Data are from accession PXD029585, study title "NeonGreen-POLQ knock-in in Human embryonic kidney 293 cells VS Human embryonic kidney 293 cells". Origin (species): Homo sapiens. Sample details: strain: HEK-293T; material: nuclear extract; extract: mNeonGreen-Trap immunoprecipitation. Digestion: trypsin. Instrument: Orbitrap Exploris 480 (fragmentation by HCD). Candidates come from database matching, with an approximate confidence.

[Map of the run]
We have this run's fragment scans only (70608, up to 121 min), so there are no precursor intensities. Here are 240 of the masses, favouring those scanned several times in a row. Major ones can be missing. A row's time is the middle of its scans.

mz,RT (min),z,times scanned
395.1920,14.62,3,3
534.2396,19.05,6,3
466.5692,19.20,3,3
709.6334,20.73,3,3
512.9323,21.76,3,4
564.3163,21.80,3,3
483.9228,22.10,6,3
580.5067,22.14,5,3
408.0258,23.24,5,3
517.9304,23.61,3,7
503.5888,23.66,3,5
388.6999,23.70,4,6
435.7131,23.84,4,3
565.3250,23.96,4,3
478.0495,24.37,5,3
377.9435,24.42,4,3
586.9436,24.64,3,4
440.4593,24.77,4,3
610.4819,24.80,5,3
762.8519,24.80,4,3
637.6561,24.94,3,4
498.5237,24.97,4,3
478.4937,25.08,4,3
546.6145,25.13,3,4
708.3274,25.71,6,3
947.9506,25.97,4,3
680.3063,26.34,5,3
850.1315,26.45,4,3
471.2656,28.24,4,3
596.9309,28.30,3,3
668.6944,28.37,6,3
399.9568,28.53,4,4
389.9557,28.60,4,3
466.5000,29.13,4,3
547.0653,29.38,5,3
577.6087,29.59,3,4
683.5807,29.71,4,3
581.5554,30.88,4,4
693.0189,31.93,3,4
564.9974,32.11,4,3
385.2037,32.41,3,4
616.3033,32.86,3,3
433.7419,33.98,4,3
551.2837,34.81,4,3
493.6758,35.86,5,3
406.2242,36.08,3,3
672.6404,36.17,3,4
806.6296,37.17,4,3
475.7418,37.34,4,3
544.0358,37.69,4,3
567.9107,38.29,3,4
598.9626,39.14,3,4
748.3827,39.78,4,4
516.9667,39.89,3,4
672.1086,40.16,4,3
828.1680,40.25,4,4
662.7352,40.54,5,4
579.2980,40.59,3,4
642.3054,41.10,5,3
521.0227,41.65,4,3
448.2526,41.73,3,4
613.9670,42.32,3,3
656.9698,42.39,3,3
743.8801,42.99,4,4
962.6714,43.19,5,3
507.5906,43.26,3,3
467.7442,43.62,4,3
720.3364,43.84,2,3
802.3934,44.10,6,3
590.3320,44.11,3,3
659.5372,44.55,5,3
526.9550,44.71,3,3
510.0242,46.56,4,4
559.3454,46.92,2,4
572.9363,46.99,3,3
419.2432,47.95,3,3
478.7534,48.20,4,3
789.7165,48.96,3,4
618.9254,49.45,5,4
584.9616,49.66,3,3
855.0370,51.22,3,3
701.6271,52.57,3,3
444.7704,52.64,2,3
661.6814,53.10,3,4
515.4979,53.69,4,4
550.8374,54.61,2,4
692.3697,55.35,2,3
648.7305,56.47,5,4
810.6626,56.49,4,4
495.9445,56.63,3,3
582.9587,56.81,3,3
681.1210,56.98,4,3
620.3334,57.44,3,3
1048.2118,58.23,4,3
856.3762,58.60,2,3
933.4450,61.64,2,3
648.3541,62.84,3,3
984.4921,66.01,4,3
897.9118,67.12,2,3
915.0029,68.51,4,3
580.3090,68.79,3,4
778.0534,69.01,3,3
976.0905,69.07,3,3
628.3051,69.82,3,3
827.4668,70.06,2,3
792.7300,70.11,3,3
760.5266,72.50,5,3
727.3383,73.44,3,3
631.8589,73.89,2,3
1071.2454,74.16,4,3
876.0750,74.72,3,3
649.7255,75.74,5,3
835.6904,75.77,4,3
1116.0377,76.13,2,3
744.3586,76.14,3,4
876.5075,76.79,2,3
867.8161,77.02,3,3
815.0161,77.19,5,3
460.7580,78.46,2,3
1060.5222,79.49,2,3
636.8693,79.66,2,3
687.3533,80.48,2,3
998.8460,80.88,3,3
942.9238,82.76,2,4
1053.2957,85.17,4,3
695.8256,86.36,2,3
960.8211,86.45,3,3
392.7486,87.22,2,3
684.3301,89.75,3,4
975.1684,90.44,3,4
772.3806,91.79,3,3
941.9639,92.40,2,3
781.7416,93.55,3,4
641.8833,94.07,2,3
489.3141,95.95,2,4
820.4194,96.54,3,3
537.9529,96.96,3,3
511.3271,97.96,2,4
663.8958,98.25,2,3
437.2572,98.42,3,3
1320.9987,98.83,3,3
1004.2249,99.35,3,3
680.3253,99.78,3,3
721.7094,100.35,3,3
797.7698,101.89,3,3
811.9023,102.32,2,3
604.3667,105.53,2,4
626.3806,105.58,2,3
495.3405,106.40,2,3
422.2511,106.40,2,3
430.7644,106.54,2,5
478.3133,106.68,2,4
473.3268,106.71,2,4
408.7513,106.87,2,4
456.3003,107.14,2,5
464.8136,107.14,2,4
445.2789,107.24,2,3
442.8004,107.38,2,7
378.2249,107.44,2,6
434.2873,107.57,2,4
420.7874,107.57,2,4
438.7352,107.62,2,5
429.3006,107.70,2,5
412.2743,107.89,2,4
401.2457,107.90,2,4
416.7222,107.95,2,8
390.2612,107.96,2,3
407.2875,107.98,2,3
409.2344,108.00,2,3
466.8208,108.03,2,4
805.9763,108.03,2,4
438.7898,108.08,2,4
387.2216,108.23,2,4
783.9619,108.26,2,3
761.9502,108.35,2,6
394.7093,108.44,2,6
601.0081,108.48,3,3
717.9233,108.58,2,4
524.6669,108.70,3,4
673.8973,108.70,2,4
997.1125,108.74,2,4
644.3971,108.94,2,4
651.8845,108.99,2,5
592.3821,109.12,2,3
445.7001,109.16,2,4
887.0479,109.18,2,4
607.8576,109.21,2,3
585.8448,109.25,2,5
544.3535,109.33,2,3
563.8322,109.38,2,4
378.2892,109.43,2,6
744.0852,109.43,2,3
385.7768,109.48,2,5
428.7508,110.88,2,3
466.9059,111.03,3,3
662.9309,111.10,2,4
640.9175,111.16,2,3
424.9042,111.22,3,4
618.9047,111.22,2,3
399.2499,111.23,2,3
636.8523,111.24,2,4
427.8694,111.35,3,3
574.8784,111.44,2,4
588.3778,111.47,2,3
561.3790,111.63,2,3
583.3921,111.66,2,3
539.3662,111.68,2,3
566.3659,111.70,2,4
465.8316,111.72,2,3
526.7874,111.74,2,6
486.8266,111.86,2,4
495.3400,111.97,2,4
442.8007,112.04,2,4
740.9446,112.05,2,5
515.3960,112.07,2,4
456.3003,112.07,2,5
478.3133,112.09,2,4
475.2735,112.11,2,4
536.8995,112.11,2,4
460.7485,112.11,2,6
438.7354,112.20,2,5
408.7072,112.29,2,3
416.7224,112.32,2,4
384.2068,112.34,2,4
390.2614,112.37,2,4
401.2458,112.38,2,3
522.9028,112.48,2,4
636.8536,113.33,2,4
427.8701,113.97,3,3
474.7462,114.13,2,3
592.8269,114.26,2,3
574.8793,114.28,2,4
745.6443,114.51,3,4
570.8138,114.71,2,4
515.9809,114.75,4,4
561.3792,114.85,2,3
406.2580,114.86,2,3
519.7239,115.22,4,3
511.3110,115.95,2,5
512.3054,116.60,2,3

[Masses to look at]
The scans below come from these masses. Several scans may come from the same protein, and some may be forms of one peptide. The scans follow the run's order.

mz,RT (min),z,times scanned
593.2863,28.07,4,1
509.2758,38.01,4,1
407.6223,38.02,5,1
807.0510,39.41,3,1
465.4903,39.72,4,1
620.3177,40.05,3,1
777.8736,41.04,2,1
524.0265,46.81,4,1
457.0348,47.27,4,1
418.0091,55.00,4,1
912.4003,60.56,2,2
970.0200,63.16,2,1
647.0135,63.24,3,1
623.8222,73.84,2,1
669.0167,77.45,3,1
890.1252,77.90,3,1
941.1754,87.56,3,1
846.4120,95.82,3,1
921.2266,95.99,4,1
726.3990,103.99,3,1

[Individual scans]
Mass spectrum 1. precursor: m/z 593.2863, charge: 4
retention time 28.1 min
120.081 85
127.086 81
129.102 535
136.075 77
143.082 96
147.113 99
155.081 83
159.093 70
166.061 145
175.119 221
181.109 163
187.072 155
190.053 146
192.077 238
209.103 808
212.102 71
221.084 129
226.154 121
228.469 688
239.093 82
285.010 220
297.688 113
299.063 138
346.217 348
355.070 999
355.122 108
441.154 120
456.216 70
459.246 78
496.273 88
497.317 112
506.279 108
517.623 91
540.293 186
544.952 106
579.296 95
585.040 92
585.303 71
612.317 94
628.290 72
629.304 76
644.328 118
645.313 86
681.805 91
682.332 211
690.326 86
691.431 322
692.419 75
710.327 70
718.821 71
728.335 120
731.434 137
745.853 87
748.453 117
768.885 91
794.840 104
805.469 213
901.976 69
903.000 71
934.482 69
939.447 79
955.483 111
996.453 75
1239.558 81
Top hit: AHPC[Dioxidation]LRPEGEQEGEGGPPPRPK, 0.85
From: Zinc finger protein 579 (ZNF579, Q8NAF0)
Interpreted peaks: 209.103 = b2 | 129.102 = y1-H2O | 346.217 = y6(2+) | 691.431 = y6 | 805.469 = y8 | 181.109 = a2 | 731.434 = y7-NH3 | 221.084 = b4(2+) | 226.154 = y2-H2O | 441.154 = b4 | 728.335 = int(PC[Dioxidation]LRPE) | 748.453 = y7 | 297.688 = y5(2+) | 497.317 = y4 | 147.113 = y1 | 496.273 = y10(2+) | 459.246 = y9-NH3(2+) | 718.821 = b13(2+) | 212.102 = int(GGP) | 710.327 = b6

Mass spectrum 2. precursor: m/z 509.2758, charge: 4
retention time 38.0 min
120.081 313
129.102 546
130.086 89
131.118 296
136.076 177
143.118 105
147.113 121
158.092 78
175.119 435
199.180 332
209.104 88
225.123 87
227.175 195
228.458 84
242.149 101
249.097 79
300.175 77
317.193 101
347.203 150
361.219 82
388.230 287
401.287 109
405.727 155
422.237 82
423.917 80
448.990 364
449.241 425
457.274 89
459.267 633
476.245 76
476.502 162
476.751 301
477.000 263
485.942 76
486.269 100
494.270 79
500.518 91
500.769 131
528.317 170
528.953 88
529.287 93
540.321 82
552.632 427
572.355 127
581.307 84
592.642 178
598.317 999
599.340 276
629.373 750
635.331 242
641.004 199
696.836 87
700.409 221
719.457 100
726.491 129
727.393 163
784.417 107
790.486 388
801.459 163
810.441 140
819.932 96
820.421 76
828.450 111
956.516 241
Top hit: LQHAEADREQLRADLLR, 0.99
From: Ski oncogene (SKI, P12755)
Interpreted peaks: 598.317 = y15(3+) | 175.119 = y1 | 552.632 = y14(3+) | 449.241 = y15(4+) 13C | 448.990 = y15(4+) | 641.004 = y16(3+) | 828.450 = y14(2+) | 401.287 = y3 | 784.417 = y13-NH3(2+) | 242.149 = b2 | 819.932 = y14-NH3(2+) | 529.287 = y13(3+) 13C | 528.953 = y13(3+) | 225.123 = b2-NH3 | 423.917 = y10(3+) | 158.092 = y1-NH3 | 485.942 = y12(3+)
Probable co-eluting peptide: KGTGIAAQTAGIAAAAR/3 at m/z 509.96, with 317.193 = y3 | 388.230 = y4 | 457.274 = b5 | 459.267 = y5 | 528.317 = b6 | 572.355 = y6 | 629.373 = y7 | 700.409 = y8 | 801.459 = y9 | 956.516 = b11

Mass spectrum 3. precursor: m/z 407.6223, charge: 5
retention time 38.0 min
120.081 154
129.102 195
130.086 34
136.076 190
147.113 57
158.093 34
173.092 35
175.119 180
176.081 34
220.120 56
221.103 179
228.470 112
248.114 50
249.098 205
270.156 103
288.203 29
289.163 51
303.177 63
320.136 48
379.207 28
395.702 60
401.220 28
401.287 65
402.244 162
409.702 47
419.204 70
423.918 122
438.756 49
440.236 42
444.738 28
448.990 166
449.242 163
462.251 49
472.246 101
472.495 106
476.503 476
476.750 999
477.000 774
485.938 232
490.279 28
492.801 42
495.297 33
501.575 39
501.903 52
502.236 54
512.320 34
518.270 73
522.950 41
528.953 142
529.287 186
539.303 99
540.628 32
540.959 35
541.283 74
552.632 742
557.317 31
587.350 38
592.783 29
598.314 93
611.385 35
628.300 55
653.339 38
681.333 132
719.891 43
The same neutral mass as scan 2, at another charge and at about the same time. Recurring here: that scan's y1, y3, y10(3+), y12(3+), y13(3+), y14(3+) and y15(3+).
Top hit: LQHAEADREQLRADLLR, 0.99
From: Ski oncogene (SKI, P12755)
Interpreted peaks: 552.632 = y14(3+) | 485.938 = y12(3+) | 529.287 = y13(3+) 13C | 175.119 = y1 | 528.953 = y13(3+) | 423.918 = y10(3+) | 598.314 = y15(3+) | 401.287 = y3 | 719.891 = y12-NH3(2+) | 492.801 = y8(2+) | 587.350 = y5 | 158.093 = y1-NH3 | 557.317 = y9(2+) | 288.203 = y2 | 379.207 = b3

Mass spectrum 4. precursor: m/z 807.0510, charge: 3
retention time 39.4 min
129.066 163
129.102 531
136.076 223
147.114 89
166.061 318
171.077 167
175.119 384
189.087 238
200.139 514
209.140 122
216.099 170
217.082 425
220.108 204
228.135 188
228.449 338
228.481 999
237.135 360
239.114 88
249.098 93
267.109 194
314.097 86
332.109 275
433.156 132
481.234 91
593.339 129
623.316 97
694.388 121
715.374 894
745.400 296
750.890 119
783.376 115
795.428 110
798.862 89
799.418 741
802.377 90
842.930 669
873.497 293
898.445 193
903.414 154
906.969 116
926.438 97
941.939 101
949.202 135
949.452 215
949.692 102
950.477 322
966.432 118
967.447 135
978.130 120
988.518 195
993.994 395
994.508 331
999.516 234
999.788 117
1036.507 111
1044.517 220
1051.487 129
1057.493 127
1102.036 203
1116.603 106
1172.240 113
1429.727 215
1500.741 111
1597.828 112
Top hit: TDDTSSQSPAPSEKDKPSSWLR, 0.99
From: Ski oncogene (SKI, P12755)
Interpreted peaks: 715.374 = y12(2+) | 799.418 = y14(2+) | 842.930 = y15(2+) | 217.082 = b2 | 993.994 = y18(2+) | 175.119 = y1 | 950.477 = y17(2+) | 745.400 = y6 | 873.497 = y7 | 332.109 = b3 | 189.087 = a2 | 1044.517 = y19(2+) | 1429.727 = y12 | 1102.036 = y20(2+) | 988.518 = y8 | 898.445 = y16-NH3(2+) | 216.099 = int(SQ) | 433.156 = b4 | 750.890 = y13(2+) | 906.969 = y16(2+) | 1597.828 = y14 | 1116.603 = y9 | 314.097 = b3-H2O

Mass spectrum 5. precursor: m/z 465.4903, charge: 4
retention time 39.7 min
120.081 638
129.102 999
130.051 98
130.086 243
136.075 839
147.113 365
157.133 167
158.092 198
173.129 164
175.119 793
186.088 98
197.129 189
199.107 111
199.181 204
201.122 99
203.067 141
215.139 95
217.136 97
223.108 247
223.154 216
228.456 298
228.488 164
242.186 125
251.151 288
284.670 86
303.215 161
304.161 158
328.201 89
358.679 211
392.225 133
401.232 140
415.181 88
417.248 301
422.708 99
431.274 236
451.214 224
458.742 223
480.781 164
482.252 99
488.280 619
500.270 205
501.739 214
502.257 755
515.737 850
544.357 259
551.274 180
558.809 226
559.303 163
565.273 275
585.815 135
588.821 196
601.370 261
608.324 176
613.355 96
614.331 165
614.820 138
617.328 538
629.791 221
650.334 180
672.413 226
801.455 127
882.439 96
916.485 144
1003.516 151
Top hit: HLAQEHAGGEVELAIER, 0.99
From: Zinc finger protein 579 (ZNF579, Q8NAF0)
Interpreted peaks: 515.737 = b10(2+) | 175.119 = y1 | 488.280 = y4 | 417.248 = y3 | 251.151 = b2 | 565.273 = b11(2+) | 601.370 = y5 | 451.214 = b9(2+) | 629.791 = b12(2+) | 223.154 = a2 | 358.679 = b6(2+) | 158.092 = y1-NH3 | 304.161 = y2 | 422.708 = b8(2+) | 186.088 = int(AGG) | 415.181 = int(GEVE)
Probable co-eluting peptide: LKEELQLSDEQLQKR/4 at m/z 465.01, with 242.186 = b2 | 303.215 = y2 | 431.274 = y3 | 500.270 = b4 | 544.357 = y4 | 613.355 = b5 | 672.413 = y5 | 801.455 = y6 | 916.485 = y7 | 1003.516 = y8

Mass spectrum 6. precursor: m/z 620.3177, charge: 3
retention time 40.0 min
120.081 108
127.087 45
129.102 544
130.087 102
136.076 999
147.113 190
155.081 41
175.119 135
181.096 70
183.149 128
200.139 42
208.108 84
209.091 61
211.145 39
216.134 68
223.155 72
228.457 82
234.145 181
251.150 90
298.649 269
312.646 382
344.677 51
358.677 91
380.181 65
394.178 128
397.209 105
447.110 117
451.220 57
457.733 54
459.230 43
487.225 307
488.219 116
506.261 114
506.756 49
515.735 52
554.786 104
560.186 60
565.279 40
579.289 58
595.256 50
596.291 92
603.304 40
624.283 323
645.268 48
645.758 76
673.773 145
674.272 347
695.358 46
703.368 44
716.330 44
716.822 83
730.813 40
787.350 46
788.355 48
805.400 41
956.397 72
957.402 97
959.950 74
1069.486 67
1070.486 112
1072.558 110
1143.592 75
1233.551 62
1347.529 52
The same neutral mass as scan 5, in a different charge state and at about the same time. Shared peaks include scan 5's b2, b6(2+), b9(2+), b10(2+), b11(2+) and y1.
Top hit: HLAQEHAGGEVELAIER, 0.90
From: Zinc finger protein 579 (ZNF579, Q8NAF0)
Interpreted peaks: 175.119 = y1 | 1072.558 = y10 | 358.677 = b6(2+) | 251.150 = b2 | 1143.592 = y11 | 223.155 = a2 | 579.289 = b5 | 451.220 = b9(2+) | 515.735 = b10(2+) | 565.279 = b11(2+)

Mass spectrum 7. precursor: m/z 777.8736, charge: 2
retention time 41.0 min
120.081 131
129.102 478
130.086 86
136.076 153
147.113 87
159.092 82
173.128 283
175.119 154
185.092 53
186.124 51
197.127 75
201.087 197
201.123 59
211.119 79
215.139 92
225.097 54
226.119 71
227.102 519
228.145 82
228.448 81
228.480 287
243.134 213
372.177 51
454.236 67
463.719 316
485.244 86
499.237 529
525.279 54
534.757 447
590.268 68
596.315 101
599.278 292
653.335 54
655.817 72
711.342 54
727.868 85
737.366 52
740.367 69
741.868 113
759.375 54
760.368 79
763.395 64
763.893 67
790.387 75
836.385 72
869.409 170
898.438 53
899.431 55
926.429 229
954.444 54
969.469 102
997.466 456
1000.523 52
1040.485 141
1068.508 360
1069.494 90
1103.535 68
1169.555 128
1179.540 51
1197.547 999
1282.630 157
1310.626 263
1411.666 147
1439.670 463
Top hit: ARPEAAGSEGAAELEP, 0.99
From: Ski oncogene (SKI, P12755)
Interpreted peaks: 1197.547 = b13 | 499.237 = b11(2+) | 227.102 = y2-H2O | 1439.670 = b15 | 997.466 = b11 | 534.757 = b12(2+) | 1068.508 = b12 | 463.719 = b10(2+) | 599.278 = b13(2+) | 1310.626 = b14 | 926.429 = b10 | 243.134 = int(EL) | 201.087 = int(EA) | 869.409 = b9 | 1282.630 = a14 | 1169.555 = a13 | 969.469 = a11 | 596.315 = b6 | 215.139 = int(EL-CO) | 228.145 = b2 | 211.119 = b2-NH3 | 655.817 = b14(2+) | 740.367 = b8 | 590.268 = b13-H2O(2+) | 454.236 = b4 | 653.335 = b7 | 711.342 = b15-H2O(2+) | 525.279 = b5 | 898.438 = a10 | 372.177 = int(ELE) | 1179.540 = b13-H2O

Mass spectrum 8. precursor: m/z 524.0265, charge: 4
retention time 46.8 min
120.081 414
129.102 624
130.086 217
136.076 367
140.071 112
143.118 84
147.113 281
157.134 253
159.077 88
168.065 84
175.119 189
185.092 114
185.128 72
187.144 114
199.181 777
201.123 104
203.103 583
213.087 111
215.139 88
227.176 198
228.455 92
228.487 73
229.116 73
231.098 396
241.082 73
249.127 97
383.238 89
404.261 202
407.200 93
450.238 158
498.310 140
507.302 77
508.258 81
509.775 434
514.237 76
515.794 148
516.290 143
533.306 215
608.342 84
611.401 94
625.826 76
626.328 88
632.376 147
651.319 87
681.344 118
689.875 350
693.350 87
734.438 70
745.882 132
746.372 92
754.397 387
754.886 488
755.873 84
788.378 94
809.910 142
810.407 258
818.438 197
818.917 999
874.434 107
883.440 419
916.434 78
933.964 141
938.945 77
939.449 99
Top hit: LLTEEEYRIQGEVETRK, 0.99
From: Nuclear envelope integral membrane protein 1 (NEMP1, O14524)
Interpreted peaks: 818.917 = y13(2+) | 199.181 = a2 | 129.102 = y1-H2O | 203.103 = int(TE-CO) | 883.440 = y14(2+) | 231.098 = int(TE) | 754.397 = y12(2+) | 136.076 = Y immonium | 689.875 = y11(2+) | 147.113 = y1 | 810.407 = y13-NH3(2+) | 130.086 = y1-NH3 | 533.306 = y4 | 404.261 = y3 | 227.176 = b2 | 818.438 = y7 | 632.376 = y5 | 809.910 = y13-H2O(2+) | 933.964 = y15(2+) | 745.882 = y12-NH3(2+) | 187.144 = int(LT-CO) | 213.087 = int(TE-H2O) | 874.434 = y14-H2O(2+) | 201.123 = int(EV-CO) | 215.139 = int(LT) | 608.342 = y10(2+) | 229.116 = int(EV)

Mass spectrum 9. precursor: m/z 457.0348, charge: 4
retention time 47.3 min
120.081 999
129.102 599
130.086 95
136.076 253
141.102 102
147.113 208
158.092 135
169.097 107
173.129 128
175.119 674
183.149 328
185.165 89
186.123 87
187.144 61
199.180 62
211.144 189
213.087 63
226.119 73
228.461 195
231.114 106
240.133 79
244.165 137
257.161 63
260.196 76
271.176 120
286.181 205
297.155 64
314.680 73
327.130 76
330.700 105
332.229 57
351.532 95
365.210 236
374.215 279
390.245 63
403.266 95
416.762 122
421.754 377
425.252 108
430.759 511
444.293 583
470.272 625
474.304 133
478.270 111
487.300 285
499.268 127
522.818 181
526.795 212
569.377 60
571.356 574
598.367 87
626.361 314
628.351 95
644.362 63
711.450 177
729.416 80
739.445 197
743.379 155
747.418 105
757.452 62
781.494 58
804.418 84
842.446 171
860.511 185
Top hit: RVHGPLSLLAPLPAAGKK, 0.99
From: Zinc finger protein 579 (ZNF579, Q8NAF0)
Interpreted peaks: 120.081 = b2-NH3(2+) | 129.102 = y1-H2O | 571.356 = y6 | 430.759 = b8(2+) | 421.754 = b8-H2O(2+) | 487.300 = b9(2+) | 374.215 = b7(2+) | 365.210 = b7-H2O(2+) | 147.113 = y1 | 286.181 = y6(2+) | 860.511 = b8 | 522.818 = b10(2+) | 474.304 = y5 | 425.252 = int(PAAGK) | 330.700 = b6(2+) | 403.266 = y4 | 130.086 = y1-NH3 | 729.416 = b7-H2O | 240.133 = int(PAA) | 297.155 = int(PAAG) | 257.161 = int(AGK) | 781.494 = y8 | 332.229 = y3

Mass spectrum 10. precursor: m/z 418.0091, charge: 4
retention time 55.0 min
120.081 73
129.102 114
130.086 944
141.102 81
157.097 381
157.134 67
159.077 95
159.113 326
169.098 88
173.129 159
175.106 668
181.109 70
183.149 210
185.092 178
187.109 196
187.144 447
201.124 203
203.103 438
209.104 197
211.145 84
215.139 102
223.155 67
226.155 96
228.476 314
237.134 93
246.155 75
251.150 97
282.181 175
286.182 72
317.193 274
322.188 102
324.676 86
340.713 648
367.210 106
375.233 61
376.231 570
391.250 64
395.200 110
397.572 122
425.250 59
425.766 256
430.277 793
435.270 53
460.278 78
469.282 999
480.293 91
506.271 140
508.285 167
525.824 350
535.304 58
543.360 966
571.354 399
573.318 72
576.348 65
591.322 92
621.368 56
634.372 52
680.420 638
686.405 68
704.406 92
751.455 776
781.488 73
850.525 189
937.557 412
Relative to scan 9, the neutral mass is about 156.10 Da lighter. Recurring here: scan 9's y6, y6(2+) and y8. Moved by the same mass: scan 9's b8 to 704.406 (b7 here).
Top hit: VHGPLSLLAPLPAAGKK, 0.90
From: Zinc finger protein 579 (ZNF579, Q8NAF0)
Interpreted peaks: 130.086 = y1-NH3 | 571.354 = y6 | 129.102 = y1-H2O | 237.134 = b2 | 591.322 = b6 | 704.406 = b7 | 781.488 = y8 | 573.318 = b6-H2O | 286.182 = y6(2+) | 391.250 = y8(2+)

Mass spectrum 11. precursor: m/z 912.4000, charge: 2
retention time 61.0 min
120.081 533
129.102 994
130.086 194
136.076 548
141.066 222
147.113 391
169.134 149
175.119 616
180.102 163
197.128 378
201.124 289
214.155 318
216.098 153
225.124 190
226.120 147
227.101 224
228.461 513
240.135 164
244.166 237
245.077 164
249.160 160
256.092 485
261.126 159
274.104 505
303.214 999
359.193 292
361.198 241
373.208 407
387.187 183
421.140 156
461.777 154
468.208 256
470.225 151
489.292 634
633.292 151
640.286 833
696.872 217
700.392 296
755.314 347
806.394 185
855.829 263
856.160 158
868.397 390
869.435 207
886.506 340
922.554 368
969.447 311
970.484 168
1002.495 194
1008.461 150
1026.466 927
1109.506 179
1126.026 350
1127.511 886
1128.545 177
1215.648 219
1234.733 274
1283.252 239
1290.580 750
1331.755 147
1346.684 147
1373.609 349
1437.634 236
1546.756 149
Top hit: unidentified

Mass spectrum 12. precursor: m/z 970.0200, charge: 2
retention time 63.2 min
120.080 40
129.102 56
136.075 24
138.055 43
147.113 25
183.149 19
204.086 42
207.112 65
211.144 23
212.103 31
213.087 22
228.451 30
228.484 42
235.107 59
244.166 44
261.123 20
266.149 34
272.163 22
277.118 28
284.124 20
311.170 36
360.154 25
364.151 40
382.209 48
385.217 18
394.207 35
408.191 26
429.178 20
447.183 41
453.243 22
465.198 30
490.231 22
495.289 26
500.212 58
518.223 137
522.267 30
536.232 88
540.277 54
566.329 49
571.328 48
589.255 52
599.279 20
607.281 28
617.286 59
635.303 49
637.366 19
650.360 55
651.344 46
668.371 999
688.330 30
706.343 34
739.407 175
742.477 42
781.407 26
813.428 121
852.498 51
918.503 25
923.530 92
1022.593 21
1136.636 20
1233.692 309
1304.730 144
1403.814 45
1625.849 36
Top hit: SFETAVAPNVALAPPAQQK, 0.99
From: Ski oncogene (SKI, P12755)
Interpreted peaks: 668.371 = y6 | 1233.692 = y12 | 739.407 = y7 | 1304.730 = y13 | 518.223 = b5-H2O | 923.530 = y9 | 536.232 = b5 | 207.112 = a2 | 617.286 = b6-H2O | 235.107 = b2 | 129.102 = y1-H2O | 852.498 = y8 | 635.303 = b6 | 566.329 = int(PNVALA) | 382.209 = int(VAPN) | 651.344 = y6-NH3 | 447.183 = b4-H2O | 120.080 = F immonium | 364.151 = b3 | 311.170 = int(PNV) | 394.207 = int(PPAQ) | 706.343 = b7 | 266.149 = int(APP) | 212.103 = int(PN) | 465.198 = b4 | 522.267 = int(PPAQQ) | 688.330 = b7-H2O | 277.118 = int(FE) | 495.289 = int(PNVAL) | 147.113 = y1 | 1022.593 = y10 | 1136.636 = y11 | 385.217 = y3-H2O

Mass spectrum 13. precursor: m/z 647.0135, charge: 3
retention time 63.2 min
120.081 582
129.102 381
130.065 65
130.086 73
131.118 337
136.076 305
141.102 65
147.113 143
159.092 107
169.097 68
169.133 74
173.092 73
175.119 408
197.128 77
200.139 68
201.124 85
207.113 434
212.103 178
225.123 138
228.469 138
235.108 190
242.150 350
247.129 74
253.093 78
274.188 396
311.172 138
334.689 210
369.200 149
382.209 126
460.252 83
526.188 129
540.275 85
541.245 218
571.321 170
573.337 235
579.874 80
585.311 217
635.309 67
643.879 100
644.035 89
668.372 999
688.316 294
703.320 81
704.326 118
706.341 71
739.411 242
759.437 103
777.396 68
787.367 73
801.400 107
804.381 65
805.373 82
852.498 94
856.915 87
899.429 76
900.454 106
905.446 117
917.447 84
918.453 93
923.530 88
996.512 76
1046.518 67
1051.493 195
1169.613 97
The same neutral mass as scan 12, in a different charge state and at about the same time. Shared peaks include that scan's b2, b6, b7, y1, y6, y7, y8 and y9.
Top hit: SFETAVAPNVALAPPAQQK, 0.99
From: Ski oncogene (SKI, P12755)
Interpreted peaks: 668.372 = y6 | 120.081 = F immonium | 207.113 = a2 | 129.102 = y1-H2O | 242.150 = int(AVA) | 739.411 = y7 | 334.689 = y6(2+) | 235.108 = b2 | 571.321 = y5 | 147.113 = y1 | 311.172 = int(PNV) | 382.209 = int(VAPN) | 852.498 = y8 | 918.453 = b9 13C | 923.530 = y9 | 917.447 = b9 | 899.429 = b9-H2O | 130.086 = y1-NH3 | 706.341 = b7 | 635.309 = b6

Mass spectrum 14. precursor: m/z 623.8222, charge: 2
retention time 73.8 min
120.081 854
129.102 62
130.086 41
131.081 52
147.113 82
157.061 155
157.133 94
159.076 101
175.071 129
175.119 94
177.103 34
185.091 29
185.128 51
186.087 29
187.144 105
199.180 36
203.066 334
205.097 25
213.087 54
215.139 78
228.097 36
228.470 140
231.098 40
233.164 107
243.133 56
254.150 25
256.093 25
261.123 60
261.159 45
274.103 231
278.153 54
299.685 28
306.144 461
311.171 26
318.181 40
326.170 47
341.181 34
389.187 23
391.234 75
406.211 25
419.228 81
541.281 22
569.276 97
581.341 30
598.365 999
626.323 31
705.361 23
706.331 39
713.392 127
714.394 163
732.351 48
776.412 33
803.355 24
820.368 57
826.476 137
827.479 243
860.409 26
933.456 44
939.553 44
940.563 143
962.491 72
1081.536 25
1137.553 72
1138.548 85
Top hit: NAVWALSNLCR, 0.90
From: Importin subunit alpha-5 (KPNA1, P52294) (or a close relative)
Interpreted peaks: 175.119 = y1 | 962.491 = y8 | 776.412 = y7 | 186.087 = b2 | 705.361 = y6
Probable co-eluting peptide: SDALETLGFLNHYQMK/3 at m/z 622.97, with 147.113 = y1 | 203.066 = b2 | 274.103 = b3 | 278.153 = y2 | 406.211 = y3 | 569.276 = y4 | 706.331 = y5 | 933.456 = y7 | 1137.553 = y9

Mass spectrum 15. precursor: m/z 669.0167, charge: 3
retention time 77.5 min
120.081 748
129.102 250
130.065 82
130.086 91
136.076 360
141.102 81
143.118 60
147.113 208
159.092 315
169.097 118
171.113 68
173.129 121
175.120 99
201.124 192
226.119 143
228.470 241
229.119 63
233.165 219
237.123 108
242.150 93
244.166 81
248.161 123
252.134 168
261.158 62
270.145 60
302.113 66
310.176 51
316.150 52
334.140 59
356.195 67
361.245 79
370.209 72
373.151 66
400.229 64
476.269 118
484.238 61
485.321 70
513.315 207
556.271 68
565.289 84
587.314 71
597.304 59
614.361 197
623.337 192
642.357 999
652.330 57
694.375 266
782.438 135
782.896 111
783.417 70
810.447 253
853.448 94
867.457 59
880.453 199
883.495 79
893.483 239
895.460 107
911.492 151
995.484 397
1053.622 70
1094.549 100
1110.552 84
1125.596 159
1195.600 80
Top hit: RVSGLEPATVDWAFDLTK, 0.99
From: N-alpha-acetyltransferase 40 (NAA40, Q86UY6)
Interpreted peaks: 642.357 = b6 | 120.081 = b2-NH3(2+) | 995.484 = y8 | 159.092 = W immonium | 694.375 = y6 | 810.447 = b8 | 129.102 = y1-H2O | 893.483 = b9-H2O | 147.113 = y1 | 513.315 = b5 | 880.453 = y7 | 614.361 = a6 | 201.124 = int(TV) | 623.337 = y5 | 252.134 = int(PAT-H2O) | 1125.596 = b11 | 911.492 = b9 | 248.161 = y2 | 173.129 = int(TV-CO) | 169.097 = int(PA) | 476.269 = y4 | 1094.549 = y9 | 130.086 = y1-NH3 | 141.102 = int(PA-CO) | 1195.600 = y10 | 361.245 = y3 | 883.495 = a9 | 370.209 = b7(2+) | 485.321 = a5 | 171.113 = int(GL) | 302.113 = int(DW) | 373.151 = int(DWA) | 400.229 = b4 | 229.119 = int(DL) | 484.238 = int(PATVD) | 143.118 = int(GL-CO) | 270.145 = int(PAT) | 334.140 = int(AFD) | 316.150 = int(TVD)

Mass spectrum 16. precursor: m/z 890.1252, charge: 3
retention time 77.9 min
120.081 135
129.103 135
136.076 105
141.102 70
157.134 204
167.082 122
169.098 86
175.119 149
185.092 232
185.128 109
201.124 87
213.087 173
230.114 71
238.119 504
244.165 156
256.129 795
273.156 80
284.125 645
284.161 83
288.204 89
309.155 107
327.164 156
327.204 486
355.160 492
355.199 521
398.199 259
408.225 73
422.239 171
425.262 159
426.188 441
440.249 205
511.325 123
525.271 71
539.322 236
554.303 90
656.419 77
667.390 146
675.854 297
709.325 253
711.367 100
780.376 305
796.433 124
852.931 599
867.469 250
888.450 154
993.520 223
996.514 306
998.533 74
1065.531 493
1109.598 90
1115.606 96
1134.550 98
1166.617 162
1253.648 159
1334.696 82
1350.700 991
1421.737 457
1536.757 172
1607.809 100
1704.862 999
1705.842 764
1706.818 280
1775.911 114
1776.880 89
Top hit: ALPSAVPDAAAPADAPSGLEAELEHLR, 0.99
From: Ski oncogene (SKI, P12755)
Interpreted peaks: 1704.862 = y16 | 1350.700 = y12 | 256.129 = int(PSA) | 284.125 = int(PDA) | 852.931 = y16(2+) | 355.199 = int(PSAV) | 238.119 = int(PSA-H2O) | 1065.531 = y21(2+) | 355.160 = int(PDAA) | 1421.737 = y13 | 996.514 = y8 | 675.854 = y12(2+) | 867.469 = y7 | 539.322 = b6 | 185.092 = int(PS) | 440.249 = b5 | 157.134 = a2 | 213.087 = int(PD) | 1536.757 = y14 | 422.239 = b5-H2O | 1166.617 = y10 | 425.262 = y3 | 1253.648 = y11 | 888.450 = y17(2+) | 175.119 = y1 | 667.390 = y5 | 796.433 = y6 | 511.325 = a6 | 167.082 = int(PS-H2O) | 1775.911 = y17 | 185.128 = b2 | 711.367 = y13(2+) | 1607.809 = y15 | 554.303 = y4 | 1109.598 = y9 | 288.204 = y2 | 169.098 = int(AP) | 141.102 = int(AP-CO)

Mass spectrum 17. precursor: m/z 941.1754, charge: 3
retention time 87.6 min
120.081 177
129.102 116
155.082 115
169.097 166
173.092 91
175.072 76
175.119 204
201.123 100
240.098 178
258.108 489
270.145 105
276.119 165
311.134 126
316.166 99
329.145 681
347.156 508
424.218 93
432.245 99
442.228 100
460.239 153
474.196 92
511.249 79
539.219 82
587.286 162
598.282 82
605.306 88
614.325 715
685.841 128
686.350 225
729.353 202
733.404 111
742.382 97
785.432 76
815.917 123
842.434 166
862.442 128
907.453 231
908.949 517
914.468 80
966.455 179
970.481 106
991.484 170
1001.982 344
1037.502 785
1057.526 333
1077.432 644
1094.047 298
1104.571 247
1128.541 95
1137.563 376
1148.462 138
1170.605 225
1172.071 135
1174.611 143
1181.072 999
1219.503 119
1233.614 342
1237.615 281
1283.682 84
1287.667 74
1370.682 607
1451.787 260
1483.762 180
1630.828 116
Top hit: AAMEALVVEVTKQPAIISQLDPVNER, 0.99
From: ATP-dependent RNA helicase A (DHX9, Q08211)
Interpreted peaks: 614.325 = y5 | 1057.526 = y9 | 1451.787 = y13 | 1170.605 = y10 | 686.350 = b7 | 175.119 = y1 | 729.353 = y6 | 842.434 = y7 | 587.286 = b6 | 970.481 = y8 | 474.196 = b5 | 1283.682 = y11 | 914.468 = b9 | 785.432 = b8
Probable co-eluting peptide: SSTAISSIAADGEFLHELEEKMEVAR/3 at m/z 940.80, with 175.072 = b2 | 276.119 = b3 | 347.156 = b4 | 460.239 = b5 | 605.306 = y5 | 733.404 = y6 | 862.442 = y7 | 991.484 = y8 | 1104.571 = y9 | 1233.614 = y10 | 1483.762 = y12 | 1630.828 = y13

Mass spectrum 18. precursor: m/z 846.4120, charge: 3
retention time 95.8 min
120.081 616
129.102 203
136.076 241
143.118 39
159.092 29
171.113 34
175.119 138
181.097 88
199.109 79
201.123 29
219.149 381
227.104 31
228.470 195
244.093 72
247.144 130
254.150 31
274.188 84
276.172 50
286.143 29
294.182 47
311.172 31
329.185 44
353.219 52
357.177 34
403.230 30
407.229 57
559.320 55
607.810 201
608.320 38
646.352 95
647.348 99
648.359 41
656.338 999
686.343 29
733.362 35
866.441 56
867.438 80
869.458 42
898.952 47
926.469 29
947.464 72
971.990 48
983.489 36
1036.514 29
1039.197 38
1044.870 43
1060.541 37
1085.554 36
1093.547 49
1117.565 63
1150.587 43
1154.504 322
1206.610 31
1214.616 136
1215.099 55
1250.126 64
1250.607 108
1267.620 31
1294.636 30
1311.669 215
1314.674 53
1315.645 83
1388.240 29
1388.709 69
Top hit: unassigned

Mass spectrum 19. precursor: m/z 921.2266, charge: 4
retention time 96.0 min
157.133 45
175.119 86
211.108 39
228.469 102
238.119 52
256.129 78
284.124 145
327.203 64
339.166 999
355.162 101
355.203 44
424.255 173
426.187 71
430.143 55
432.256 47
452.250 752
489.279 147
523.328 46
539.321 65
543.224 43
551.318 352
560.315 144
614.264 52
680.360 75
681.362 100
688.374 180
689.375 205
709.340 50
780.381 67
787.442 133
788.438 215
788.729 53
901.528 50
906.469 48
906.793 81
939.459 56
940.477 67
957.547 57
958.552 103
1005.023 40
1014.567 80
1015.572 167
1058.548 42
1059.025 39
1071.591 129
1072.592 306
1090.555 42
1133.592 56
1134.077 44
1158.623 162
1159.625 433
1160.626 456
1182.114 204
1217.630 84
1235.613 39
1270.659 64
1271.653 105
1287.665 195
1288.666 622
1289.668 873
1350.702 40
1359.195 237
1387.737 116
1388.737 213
Top hit: ALPSAVPDAAAPADAPSGLEAELEHLRQALEGGLDTK selected as M+1, 0.60
From: Ski oncogene (SKI, P12755), if the peptide is right
Interpreted peaks: 452.250 = y9(2+) | 1359.195 = y26(2+) | 1182.114 = y22(2+) | 1217.630 = y23(2+) | 539.321 = b6 | 1133.592 = y21(2+) | 906.469 = y26(3+) | 157.133 = a2 | 1350.702 = y26-NH3(2+) | 1005.023 = y18(2+)

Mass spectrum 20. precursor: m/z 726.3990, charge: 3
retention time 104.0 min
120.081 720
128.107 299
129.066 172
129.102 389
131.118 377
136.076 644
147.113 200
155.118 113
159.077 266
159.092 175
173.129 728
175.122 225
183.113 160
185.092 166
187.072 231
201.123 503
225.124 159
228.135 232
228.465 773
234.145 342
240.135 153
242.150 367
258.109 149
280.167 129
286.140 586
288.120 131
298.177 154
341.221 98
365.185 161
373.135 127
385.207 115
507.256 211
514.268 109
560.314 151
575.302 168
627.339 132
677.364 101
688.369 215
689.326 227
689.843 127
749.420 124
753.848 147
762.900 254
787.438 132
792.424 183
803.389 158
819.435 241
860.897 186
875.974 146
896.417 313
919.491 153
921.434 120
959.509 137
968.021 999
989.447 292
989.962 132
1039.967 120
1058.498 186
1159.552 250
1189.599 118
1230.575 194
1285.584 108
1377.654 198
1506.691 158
Top hit: LQPSIIFIDEIDSFLRNR selected as M+1, 0.90
From: Outer mitochondrial transmembrane helix translocase (ATAD1, Q8NBU5)
Interpreted peaks: 968.021 = y16(2+) | 120.081 = F immonium | 242.150 = b2 | 762.900 = y12(2+) | 819.435 = y13(2+) | 175.122 = y1 | 688.369 = y17(3+) | 575.302 = y9(2+) | 225.124 = b2-NH3 | 298.177 = int(PSI) | 919.491 = y15(2+) | 875.974 = y14(2+) | 959.509 = y16-NH3(2+) | 280.167 = int(PSI-H2O)

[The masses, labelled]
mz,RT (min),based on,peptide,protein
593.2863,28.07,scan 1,AHPC[Dioxidation]LRPEGEQEGEGGPPPRPK,ZNF579
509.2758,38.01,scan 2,LQHAEADREQLRADLLR,SKI
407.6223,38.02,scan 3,LQHAEADREQLRADLLR,SKI
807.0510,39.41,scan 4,TDDTSSQSPAPSEKDKPSSWLR,SKI
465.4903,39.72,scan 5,HLAQEHAGGEVELAIER,ZNF579
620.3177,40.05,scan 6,HLAQEHAGGEVELAIER,ZNF579
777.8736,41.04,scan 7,ARPEAAGSEGAAELEP,SKI
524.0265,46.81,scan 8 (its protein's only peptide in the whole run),LLTEEEYRIQGEVETRK,NEMP1 (rests on one peptide)
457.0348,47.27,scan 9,RVHGPLSLLAPLPAAGKK,ZNF579
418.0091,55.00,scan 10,VHGPLSLLAPLPAAGKK,ZNF579
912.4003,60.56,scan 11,no label,-
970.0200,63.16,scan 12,SFETAVAPNVALAPPAQQK,SKI
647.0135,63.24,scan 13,SFETAVAPNVALAPPAQQK,SKI
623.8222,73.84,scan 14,NAVWALSNLCR,KPNA1 (or a close relative)
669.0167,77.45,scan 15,RVSGLEPATVDWAFDLTK,NAA40
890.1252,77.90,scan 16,ALPSAVPDAAAPADAPSGLEAELEHLR,SKI
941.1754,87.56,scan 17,AAMEALVVEVTKQPAIISQLDPVNER,DHX9
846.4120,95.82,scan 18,no label,-
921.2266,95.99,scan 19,ALPSAVPDAAAPADAPSGLEAELEHLRQALEGGLDTK selected as M+1 (uncertain),"SKI, if the peptide is right"
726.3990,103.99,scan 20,LQPSIIFIDEIDSFLRNR selected as M+1,ATAD1

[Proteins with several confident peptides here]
- Scans 1, 5, 6, 9 and 10: 4 peptides of Zinc finger protein 579 (ZNF579, Q8NAF0). These scans cover residues 118-134, 247-268 and 318-335 of its 562 residues.
- Scans 2, 3, 4, 7, 12, 13 and 16: 5 peptides of Ski oncogene (SKI, P12755). These scans cover residues 336-357, 410-428, 520-546, 674-690 and 713-728 of its 728 residues. Scan 19 may belong here too.